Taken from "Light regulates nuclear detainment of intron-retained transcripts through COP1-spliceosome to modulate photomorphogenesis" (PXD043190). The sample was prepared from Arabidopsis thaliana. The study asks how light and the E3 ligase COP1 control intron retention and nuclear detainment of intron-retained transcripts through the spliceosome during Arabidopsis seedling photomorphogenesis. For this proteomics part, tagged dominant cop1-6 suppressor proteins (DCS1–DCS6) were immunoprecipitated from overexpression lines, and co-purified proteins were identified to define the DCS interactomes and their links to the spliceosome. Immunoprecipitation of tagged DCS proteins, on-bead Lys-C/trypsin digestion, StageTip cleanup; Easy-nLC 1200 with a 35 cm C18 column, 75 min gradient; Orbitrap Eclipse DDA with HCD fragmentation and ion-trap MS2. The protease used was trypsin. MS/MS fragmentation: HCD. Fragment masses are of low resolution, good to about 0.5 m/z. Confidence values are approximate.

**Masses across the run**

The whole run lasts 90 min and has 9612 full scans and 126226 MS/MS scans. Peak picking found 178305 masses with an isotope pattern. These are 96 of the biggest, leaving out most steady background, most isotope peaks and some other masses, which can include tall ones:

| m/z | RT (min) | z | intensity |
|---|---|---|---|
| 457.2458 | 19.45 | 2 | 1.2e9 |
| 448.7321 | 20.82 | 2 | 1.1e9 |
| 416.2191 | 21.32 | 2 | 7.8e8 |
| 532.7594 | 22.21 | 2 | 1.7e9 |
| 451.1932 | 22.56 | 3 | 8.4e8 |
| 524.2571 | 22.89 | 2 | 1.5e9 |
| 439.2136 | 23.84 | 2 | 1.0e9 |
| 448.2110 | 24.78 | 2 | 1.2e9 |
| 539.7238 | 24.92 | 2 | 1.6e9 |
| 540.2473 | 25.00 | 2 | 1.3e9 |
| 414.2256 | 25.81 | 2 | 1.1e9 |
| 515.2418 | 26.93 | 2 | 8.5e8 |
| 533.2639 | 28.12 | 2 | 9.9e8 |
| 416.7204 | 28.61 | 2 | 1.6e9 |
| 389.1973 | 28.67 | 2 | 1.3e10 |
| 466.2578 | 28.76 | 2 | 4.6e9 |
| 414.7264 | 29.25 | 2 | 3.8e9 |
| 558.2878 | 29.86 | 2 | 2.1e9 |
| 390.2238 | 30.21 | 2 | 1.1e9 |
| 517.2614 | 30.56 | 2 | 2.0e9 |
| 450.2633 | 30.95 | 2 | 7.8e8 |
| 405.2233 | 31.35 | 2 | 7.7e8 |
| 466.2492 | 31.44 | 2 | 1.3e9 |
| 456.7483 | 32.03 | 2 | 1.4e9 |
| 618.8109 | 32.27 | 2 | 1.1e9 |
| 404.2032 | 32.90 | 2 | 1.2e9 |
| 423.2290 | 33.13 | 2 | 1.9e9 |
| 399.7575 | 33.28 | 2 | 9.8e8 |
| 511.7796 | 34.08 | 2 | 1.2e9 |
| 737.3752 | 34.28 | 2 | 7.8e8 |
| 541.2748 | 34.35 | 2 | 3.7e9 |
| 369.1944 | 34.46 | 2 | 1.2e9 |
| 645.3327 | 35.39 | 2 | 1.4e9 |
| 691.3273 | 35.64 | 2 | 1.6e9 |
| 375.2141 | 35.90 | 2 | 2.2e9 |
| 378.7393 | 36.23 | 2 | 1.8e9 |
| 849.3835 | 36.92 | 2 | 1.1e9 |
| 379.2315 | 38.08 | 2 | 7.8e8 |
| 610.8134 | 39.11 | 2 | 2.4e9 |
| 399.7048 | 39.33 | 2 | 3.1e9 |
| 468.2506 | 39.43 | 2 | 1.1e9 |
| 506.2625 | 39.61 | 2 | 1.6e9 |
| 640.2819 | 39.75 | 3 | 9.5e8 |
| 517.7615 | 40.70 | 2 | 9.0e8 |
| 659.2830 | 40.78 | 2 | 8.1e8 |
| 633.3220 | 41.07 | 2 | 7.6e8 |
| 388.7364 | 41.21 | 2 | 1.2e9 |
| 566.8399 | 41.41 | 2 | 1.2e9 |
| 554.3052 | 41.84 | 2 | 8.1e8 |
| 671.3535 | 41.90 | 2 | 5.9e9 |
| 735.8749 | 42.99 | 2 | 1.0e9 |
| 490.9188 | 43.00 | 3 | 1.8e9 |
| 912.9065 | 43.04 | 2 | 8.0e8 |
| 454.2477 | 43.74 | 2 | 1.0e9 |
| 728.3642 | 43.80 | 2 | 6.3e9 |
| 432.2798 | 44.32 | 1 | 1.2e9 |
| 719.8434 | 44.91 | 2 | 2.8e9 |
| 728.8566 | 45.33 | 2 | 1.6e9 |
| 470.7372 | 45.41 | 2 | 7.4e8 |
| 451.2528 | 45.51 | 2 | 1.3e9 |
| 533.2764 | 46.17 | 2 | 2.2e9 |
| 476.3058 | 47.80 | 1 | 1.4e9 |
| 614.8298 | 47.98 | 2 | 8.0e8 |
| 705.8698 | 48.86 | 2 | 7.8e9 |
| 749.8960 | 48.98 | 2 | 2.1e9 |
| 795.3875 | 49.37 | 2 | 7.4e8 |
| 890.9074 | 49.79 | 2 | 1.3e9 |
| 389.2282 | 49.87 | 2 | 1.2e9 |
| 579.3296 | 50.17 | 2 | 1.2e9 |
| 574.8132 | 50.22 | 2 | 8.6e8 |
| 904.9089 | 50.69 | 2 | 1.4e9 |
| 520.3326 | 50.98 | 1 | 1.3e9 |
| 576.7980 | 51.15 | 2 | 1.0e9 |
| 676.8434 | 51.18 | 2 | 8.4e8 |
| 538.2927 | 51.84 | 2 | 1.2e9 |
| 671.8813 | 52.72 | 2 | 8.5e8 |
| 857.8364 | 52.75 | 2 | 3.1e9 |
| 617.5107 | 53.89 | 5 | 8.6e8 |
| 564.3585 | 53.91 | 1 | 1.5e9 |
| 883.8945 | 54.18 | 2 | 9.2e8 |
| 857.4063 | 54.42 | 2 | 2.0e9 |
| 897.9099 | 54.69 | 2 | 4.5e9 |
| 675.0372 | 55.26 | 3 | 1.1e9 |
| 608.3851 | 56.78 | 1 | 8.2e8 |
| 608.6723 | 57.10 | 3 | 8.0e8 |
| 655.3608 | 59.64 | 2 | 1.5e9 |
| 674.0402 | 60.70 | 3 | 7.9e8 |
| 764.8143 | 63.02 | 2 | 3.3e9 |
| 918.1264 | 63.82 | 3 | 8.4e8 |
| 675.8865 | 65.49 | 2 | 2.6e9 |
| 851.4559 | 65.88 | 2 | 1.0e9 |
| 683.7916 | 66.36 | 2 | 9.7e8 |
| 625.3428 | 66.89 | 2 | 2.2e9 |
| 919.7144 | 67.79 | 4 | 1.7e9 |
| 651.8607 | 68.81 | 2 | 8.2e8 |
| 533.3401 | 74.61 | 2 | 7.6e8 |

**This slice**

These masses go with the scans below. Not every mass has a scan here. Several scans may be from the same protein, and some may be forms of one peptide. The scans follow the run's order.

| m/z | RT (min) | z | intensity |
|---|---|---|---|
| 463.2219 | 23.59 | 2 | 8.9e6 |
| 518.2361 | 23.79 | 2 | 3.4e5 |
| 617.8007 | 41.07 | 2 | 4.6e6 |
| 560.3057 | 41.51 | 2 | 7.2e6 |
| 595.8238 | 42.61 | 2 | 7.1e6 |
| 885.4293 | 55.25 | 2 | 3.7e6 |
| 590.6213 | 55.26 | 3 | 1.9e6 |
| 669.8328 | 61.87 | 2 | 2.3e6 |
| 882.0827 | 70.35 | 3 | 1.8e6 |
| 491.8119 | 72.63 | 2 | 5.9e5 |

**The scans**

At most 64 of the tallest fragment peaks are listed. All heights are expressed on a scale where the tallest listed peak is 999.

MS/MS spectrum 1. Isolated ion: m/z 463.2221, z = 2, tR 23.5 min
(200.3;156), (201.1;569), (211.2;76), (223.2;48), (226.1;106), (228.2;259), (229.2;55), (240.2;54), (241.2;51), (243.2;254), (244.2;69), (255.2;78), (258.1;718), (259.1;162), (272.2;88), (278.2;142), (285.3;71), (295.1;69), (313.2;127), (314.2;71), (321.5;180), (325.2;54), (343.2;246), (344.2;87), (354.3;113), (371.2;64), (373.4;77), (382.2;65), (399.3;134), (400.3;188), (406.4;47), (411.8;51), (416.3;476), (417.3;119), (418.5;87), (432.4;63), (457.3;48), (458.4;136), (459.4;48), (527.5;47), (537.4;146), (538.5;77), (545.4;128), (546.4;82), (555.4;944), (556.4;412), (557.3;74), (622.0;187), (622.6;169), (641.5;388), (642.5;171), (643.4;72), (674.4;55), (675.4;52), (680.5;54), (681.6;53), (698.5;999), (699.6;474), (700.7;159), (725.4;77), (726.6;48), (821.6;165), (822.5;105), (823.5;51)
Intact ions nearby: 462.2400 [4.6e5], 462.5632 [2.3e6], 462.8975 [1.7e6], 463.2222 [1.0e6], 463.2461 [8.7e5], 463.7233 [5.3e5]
Ions assigned: 243.2 = y2, 458.4 = y4, 278.2 = y5^2, 725.4 = y7, 201.1 = b2, 258.1 = b3, 226.1 = y2-NH3, 240.2 = b3-H2O, 537.4 = b6-H2O or y5-H2O, 555.4 = y5 or b6, 459.4 = y4+i, 726.6 = y7+i
Putative peptide: AEGIPSQSH [98%]
Source protein: Hyperosmolality-gated Ca2+ permeable channel 3.1 (OSCA3.1, Q9C8G5)

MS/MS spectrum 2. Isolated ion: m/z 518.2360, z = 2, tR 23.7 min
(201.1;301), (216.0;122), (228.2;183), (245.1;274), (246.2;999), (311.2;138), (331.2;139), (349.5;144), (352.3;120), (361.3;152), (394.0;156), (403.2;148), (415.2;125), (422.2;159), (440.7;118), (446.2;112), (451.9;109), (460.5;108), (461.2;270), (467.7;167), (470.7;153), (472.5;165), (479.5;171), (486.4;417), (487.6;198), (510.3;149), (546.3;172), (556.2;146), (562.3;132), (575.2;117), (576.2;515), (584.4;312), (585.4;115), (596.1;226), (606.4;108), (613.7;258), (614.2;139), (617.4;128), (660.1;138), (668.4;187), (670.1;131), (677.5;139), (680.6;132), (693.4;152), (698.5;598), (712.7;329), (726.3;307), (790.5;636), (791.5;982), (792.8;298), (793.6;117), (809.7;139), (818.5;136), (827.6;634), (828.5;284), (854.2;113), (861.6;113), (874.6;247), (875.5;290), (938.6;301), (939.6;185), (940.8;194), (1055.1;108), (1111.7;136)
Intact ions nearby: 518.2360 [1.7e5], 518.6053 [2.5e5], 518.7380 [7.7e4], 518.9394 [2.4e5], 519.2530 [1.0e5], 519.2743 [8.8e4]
Ions assigned: 246.2 = y2, 361.3 = y3, 460.5 = y4, 575.2 = y5, 791.5 = y7, 938.6 = y8, 245.1 = b2, 461.2 = b4, 576.2 = b5, 790.5 = b7, 228.2 = y2-H2O or b2-NH3, 939.6 = y8+i
Putative peptide: PM(ox)SEDVDVK [99%]
Source protein: ATP-dependent zinc metalloprotease FTSH 11, chloroplastic/mitochondrial (FTSH11, Q9FGM0)

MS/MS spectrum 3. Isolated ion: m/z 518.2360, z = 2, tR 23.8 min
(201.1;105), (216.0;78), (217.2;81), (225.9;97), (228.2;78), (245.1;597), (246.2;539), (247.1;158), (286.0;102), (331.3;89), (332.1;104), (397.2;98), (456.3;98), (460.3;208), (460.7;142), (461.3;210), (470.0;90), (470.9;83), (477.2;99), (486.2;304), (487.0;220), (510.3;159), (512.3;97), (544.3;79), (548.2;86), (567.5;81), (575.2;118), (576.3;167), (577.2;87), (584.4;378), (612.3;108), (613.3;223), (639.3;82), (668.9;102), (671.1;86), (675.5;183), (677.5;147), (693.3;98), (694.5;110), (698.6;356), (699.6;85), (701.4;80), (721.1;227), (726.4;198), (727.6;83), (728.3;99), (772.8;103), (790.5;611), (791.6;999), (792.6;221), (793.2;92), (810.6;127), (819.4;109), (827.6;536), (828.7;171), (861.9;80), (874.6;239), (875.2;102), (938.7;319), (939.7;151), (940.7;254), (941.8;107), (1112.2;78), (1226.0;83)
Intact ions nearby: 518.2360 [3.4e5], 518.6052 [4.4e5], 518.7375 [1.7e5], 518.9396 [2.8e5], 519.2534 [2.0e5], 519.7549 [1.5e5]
The same precursor as scan 2 and at about the same time. The peaks in common include that scan's b2, b4, b5, b7, y4, y7 and y8.
Ions assigned: 460.3 = y4, 791.6 = y7, 938.7 = y8, 470.0 = y8^2, 245.1 = b2, 332.1 = b3, 461.3 = b4, 576.3 = b5, 675.5 = b6, 790.5 = b7, 217.2 = a2, 792.6 = y7+i, 939.7 = y8+i
Putative peptide: PM(ox)SEDVDVK [99%]
Source protein: ATP-dependent zinc metalloprotease FTSH 11, chloroplastic/mitochondrial (FTSH11, Q9FGM0)

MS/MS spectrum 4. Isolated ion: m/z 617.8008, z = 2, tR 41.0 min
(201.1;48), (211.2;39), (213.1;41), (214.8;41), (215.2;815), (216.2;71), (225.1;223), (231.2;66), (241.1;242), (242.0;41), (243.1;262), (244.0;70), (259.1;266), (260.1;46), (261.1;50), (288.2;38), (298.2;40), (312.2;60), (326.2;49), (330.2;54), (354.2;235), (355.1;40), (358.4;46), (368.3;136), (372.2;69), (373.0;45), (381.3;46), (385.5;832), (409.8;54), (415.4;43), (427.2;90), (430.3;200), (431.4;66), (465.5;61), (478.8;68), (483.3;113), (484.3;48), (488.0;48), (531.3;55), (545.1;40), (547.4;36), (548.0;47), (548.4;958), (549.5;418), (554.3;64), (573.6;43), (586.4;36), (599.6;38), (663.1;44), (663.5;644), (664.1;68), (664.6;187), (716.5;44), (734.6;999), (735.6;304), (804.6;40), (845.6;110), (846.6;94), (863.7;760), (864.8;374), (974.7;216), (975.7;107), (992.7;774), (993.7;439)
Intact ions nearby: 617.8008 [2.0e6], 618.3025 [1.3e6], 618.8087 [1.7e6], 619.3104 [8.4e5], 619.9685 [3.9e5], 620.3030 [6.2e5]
Ions assigned: 288.2 = y2, 385.5 = y3, 548.4 = y4, 663.5 = y5, 734.6 = y6, 863.7 = y7, 992.7 = y8, 243.1 = b2, 372.2 = b3, 716.5 = y6-H2O, 845.6 = y7-H2O, 974.7 = y8-H2O, 225.1 = b2-H2O, 354.2 = b3-H2O, 483.3 = b4-H2O, 554.3 = b5-H2O, 215.2 = a2, 355.1 = b3-H2O+i, 484.3 = b4-H2O+i, 549.5 = y4+i, 735.6 = y6+i, 864.8 = y7+i, 975.7 = y8-H2O+i, 993.7 = y8+i
Putative peptide: ELEEADYPLR [99%]
Source protein: Serine/threonine protein phosphatase 2A 55 kDa regulatory subunit B alpha isoform (PP2AB1, Q38821)

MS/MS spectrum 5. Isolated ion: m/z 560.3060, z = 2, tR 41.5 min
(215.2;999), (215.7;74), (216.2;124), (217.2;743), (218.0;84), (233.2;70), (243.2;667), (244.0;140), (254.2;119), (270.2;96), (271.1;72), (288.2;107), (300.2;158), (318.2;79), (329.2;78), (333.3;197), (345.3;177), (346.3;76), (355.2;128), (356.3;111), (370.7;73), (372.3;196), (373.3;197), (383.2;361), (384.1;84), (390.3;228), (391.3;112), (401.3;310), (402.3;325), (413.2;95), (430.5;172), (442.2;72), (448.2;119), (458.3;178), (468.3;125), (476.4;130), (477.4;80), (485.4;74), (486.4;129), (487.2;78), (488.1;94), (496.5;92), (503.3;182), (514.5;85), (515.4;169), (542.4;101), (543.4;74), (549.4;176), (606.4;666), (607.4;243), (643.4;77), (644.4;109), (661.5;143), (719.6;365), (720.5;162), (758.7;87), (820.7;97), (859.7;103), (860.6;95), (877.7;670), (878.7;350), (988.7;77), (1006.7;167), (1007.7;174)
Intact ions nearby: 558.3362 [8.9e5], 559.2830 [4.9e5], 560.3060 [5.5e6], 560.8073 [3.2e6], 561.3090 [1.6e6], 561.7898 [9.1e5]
Ions assigned: 217.2 = y2, 345.3 = y3, 402.3 = y4, 549.4 = y5, 606.4 = y6, 719.6 = y7, 820.7 = y8, 877.7 = y9, 1006.7 = y10, 243.2 = b2, 300.2 = b3, 401.3 = b4, 514.5 = b5, 383.2 = b4-H2O, 215.2 = a2, 373.3 = a4, 486.4 = a5, 384.1 = b4-H2O+i, 607.4 = y6+i, 720.5 = y7+i, 878.7 = y9+i
Putative peptide: LEGTIGFGKPT [99%]
Source protein: hypothetical protein (AT9943_LOCUS9383, A0A7G2EKA0)

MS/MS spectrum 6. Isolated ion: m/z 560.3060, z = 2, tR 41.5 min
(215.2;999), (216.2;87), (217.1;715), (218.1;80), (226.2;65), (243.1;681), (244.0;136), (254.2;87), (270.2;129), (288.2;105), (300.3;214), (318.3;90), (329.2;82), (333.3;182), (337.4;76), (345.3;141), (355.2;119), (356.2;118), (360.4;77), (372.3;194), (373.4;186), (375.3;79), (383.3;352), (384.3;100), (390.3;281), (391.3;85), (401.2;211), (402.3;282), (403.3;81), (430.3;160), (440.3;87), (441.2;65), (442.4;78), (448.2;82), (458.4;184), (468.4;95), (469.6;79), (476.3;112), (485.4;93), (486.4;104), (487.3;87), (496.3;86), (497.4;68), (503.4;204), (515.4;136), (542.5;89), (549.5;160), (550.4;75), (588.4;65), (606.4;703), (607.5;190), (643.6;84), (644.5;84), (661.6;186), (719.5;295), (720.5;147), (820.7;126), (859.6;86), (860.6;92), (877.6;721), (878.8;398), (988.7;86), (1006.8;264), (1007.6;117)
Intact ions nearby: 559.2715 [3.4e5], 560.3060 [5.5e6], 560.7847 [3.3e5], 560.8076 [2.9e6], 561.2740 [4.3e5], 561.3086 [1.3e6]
The same precursor as scan 5 and at about the same time. Shared peaks include that scan's y3, y4, y5, y6, y7, y8, y9 and y10.
Ions assigned: 217.1 = y2, 345.3 = y3, 402.3 = y4, 549.5 = y5, 606.4 = y6, 719.5 = y7, 360.4 = y7^2, 820.7 = y8, 877.6 = y9, 1006.8 = y10, 243.1 = b2, 300.3 = b3, 401.2 = b4, 588.4 = y6-H2O, 226.2 = b2-NH3, 383.3 = b4-H2O, 496.3 = b5-H2O, 215.2 = a2, 384.3 = b4-H2O+i, 403.3 = y4+i, 550.4 = y5+i, 607.5 = y6+i, 720.5 = y7+i, 1007.6 = y10+i
Putative peptide: LEGTIGFGKPT [99%]
Source protein: hypothetical protein (AT9943_LOCUS9383, A0A7G2EKA0)

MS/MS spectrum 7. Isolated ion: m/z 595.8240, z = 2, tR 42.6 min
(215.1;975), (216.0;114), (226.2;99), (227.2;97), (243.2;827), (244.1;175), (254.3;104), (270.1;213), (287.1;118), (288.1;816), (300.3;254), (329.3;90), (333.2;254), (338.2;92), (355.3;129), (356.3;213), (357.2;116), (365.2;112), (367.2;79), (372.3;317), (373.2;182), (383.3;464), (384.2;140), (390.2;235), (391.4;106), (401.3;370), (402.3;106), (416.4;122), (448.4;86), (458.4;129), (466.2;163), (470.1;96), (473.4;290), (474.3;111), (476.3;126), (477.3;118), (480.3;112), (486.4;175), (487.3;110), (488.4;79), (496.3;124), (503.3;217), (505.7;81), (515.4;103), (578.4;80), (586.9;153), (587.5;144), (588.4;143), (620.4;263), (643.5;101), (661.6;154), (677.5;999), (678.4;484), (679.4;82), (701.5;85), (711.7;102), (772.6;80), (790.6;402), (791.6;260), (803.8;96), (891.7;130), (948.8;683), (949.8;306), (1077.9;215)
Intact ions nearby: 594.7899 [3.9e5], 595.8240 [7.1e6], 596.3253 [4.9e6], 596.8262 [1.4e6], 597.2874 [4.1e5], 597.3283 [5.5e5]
Against scan 5, this peptide measures about 71.04 Da heavier. The peaks in common include that scan's b2, b3 and b4. Moved by the same mass: that scan's y2 to 288.1 (y3 here), y3 to 416.4 (y4 here), y4 to 473.4 (y5 here), y5 to 620.4 (y6 here), y6 to 677.5 (y7 here).
Ions assigned: 288.1 = y3, 416.4 = y4, 473.4 = y5, 620.4 = y6, 677.5 = y7, 790.6 = y8, 891.7 = y9, 948.8 = y10, 243.2 = b2, 300.3 = b3, 401.3 = b4, 772.6 = y8-H2O, 383.3 = b4-H2O, 215.1 = a2, 486.4 = a5, 586.9 = precursor-H2O^2, 384.2 = b4-H2O+i, 402.3 = b4+i, 474.3 = y5+i, 678.4 = y7+i, 791.6 = y8+i, 949.8 = y10+i
Putative peptide: LEGTIGFGKPTA [99%]
Source protein: hypothetical protein (AT9943_LOCUS9383, A0A7G2EKA0)

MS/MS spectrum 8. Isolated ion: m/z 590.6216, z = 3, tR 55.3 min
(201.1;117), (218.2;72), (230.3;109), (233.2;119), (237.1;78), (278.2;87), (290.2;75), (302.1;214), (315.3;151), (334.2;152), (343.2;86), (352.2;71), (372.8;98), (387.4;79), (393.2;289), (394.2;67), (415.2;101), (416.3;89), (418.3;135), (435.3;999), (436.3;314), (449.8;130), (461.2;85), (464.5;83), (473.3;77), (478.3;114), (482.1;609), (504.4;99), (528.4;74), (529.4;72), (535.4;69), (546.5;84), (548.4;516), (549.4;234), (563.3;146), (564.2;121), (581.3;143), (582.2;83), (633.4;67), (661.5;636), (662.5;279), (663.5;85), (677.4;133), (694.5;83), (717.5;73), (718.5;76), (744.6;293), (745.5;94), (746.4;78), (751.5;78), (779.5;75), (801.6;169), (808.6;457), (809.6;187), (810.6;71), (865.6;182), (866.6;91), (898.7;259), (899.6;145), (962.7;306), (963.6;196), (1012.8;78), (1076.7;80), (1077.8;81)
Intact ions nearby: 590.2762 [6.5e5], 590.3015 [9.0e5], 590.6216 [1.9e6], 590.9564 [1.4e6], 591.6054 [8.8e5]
Ions assigned: 435.3 = y3, 218.2 = y3^2, 548.4 = y4, 661.5 = y5, 808.6 = y6, 865.6 = y7, 962.7 = y8, 1076.7 = y9, 352.2 = b3, 581.3 = b5, 694.5 = b6, 418.3 = y3-NH3, 334.2 = b3-H2O, 563.3 = b5-H2O, 677.4 = b6-NH3, 546.5 = b10-H2O^2, 482.1 = y8^2 or b9^2, 436.3 = y3+i, 549.4 = y4+i, 662.5 = y5+i, 809.6 = y6+i, 866.6 = y7+i, 963.6 = y8+i
Putative peptide: STYNDINPGM(ox)IIPYR [95%]
Source protein: hypothetical protein (AT9943_LOCUS9383, A0A7G2EKA0)

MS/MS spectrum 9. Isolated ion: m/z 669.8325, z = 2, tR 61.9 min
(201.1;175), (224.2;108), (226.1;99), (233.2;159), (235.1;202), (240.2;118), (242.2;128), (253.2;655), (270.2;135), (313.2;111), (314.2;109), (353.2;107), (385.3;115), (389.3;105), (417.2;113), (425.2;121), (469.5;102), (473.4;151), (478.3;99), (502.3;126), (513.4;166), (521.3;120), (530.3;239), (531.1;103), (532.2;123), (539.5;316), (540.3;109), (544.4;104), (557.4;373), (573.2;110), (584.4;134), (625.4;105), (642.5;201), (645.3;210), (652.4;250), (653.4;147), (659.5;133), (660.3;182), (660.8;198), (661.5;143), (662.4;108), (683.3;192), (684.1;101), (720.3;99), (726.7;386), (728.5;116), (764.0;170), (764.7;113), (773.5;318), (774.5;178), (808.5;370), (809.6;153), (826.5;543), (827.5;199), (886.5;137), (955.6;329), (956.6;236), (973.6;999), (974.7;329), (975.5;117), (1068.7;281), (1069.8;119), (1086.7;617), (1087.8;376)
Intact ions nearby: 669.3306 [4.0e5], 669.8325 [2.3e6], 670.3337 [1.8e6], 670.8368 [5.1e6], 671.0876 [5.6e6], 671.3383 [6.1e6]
Ions assigned: 253.2 = y2, 513.4 = y4, 201.1 = b2, 557.4 = b5, 826.5 = b8, 973.6 = b9, 1086.7 = b10, 235.1 = y2-H2O, 539.5 = b5-H2O, 808.5 = b8-H2O, 955.6 = b9-H2O, 1068.7 = b10-H2O, 660.8 = precursor-H2O^2, 809.6 = b8-H2O+i, 827.5 = b8+i, 956.6 = b9-H2O+i, 974.7 = b9+i, 1069.8 = b10-H2O+i, 1087.8 = b10+i
Putative peptide: EALKDPGDFLFS [99%]
Source protein: Ubiquitin-activating enzyme E1 1 (UBA1, P93028)

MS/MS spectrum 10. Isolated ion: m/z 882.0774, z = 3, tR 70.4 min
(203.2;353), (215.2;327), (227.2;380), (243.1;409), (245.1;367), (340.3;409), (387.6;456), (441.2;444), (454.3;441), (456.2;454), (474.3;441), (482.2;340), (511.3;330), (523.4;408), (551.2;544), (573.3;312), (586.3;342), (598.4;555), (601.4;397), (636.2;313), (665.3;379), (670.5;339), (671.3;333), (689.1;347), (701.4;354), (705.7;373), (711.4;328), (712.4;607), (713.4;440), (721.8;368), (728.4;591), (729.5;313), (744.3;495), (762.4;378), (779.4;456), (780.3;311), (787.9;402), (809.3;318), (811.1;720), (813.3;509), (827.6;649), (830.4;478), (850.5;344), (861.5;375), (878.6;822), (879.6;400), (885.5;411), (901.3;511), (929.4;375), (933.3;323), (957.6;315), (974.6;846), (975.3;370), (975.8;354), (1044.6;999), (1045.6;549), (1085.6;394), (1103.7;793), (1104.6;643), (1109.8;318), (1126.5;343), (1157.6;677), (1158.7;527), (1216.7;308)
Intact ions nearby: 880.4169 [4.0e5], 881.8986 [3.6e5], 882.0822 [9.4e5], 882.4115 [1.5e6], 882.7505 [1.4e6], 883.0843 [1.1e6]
Ions assigned: 203.2 = y2, 340.3 = y3, 454.3 = y4, 511.3 = y5, 598.4 = y6, 712.4 = y7, 827.6 = y8, 974.6 = y9, 1103.7 = y10, 1216.7 = y11, 744.3 = y14^2, 474.3 = b5, 573.3 = b6, 701.4 = b7, 830.4 = b8, 1044.6 = b10, 1157.6 = b11, 636.2 = b12^2, 1045.6 = b10+i, 1104.6 = y10+i, 1158.7 = b11+i
Putative peptide: SAGEEVQEVDIISAIEFDNSGNHLA [90%]
Source protein: Serine/threonine protein phosphatase 2A 55 kDa regulatory subunit B alpha isoform (PP2AB1, Q38821)

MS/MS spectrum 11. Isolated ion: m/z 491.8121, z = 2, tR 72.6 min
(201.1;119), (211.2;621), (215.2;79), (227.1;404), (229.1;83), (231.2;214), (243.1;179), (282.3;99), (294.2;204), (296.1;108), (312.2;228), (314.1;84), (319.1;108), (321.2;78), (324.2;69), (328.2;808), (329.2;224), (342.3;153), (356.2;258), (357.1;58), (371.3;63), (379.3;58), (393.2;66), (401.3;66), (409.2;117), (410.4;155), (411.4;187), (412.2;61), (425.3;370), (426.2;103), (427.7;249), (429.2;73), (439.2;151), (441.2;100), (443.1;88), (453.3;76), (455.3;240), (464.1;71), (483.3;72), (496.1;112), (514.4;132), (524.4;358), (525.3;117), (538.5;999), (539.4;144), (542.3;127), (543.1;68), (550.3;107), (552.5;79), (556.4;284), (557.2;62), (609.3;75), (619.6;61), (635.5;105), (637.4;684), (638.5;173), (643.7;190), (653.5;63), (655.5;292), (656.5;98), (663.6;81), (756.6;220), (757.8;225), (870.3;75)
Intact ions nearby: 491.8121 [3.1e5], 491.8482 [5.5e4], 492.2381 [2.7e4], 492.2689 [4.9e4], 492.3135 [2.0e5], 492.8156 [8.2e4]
Ions assigned: 231.2 = y2, 756.6 = y7, 227.1 = b2, 356.2 = b3, 455.3 = b4, 556.4 = b5, 655.5 = b6, 637.4 = b6-H2O, 328.2 = y3 or a3, 357.1 = b3+i, 557.2 = b5+i, 638.5 = b6-H2O+i, 656.5 = b6+i
Putative peptide: ILEVTVPLV [99%]
Source protein: Protein DCL homolog, chloroplastic (DCL, Q9C642)

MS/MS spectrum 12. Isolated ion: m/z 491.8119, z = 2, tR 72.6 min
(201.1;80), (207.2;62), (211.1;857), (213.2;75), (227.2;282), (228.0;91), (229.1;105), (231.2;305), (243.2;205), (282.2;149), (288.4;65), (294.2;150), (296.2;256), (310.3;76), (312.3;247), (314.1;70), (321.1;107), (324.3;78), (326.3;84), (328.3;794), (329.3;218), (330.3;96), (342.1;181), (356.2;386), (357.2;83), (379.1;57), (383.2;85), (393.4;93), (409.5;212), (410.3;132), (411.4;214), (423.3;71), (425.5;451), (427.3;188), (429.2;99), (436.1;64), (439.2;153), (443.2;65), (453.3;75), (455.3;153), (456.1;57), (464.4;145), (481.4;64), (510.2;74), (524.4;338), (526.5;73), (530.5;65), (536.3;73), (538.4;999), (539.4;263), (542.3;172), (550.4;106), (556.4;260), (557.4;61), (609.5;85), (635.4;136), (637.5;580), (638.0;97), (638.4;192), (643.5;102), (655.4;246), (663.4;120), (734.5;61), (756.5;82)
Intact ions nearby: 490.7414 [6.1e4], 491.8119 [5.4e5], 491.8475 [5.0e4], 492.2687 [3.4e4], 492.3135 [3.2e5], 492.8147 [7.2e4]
The same precursor as scan 11 and at about the same time. Recurring here: scan 11's b2, b3, b4, b5, b6, y2 and y7.
Ions assigned: 231.2 = y2, 427.3 = y4, 756.5 = y7, 227.2 = b2, 356.2 = b3, 455.3 = b4, 556.4 = b5, 655.4 = b6, 213.2 = y2-H2O, 310.3 = y3-H2O, 609.5 = y6-H2O, 538.4 = b5-H2O, 637.5 = b6-H2O, 734.5 = b7-H2O, 328.3 = y3 or a3, 357.2 = b3+i, 456.1 = b4+i, 539.4 = b5-H2O+i, 557.4 = b5+i
Putative peptide: ILEVTVPLV [99%]
Source protein: Protein DCL homolog, chloroplastic (DCL, Q9C642)

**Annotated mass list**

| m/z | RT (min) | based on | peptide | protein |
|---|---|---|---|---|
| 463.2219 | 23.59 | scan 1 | AEGIPSQSH | OSCA3.1 |
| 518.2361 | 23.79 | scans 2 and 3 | PM(ox)SEDVDVK | FTSH11 |
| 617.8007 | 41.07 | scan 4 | ELEEADYPLR | PP2AB1 |
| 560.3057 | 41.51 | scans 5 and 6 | LEGTIGFGKPT | hypothetical protein (A0A7G2EKA0) |
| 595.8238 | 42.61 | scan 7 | LEGTIGFGKPTA | hypothetical protein (A0A7G2EKA0) |
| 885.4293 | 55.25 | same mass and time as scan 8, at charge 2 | STYNDINPGM(ox)IIPYR | hypothetical protein (A0A7G2EKA0) |
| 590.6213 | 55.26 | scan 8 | STYNDINPGM(ox)IIPYR | hypothetical protein (A0A7G2EKA0) |
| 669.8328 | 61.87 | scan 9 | EALKDPGDFLFS | UBA1 |
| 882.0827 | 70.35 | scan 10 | SAGEEVQEVDIISAIEFDNSGNHLA | PP2AB1 |
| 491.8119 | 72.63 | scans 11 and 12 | ILEVTVPLV | DCL |

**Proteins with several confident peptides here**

- Scans 4 and 10: 2 peptides of Serine/threonine protein phosphatase 2A 55 kDa regulatory subunit B alpha isoform (PP2AB1, Q38821). These scans cover residues 30-54 and 79-88 of its 513 residues.
- Scans 5, 6, 7 and 8: 3 peptides of hypothetical protein (AT9943_LOCUS9383, A0A7G2EKA0). These scans cover residues 57-68 and 147-161 of its 335 residues.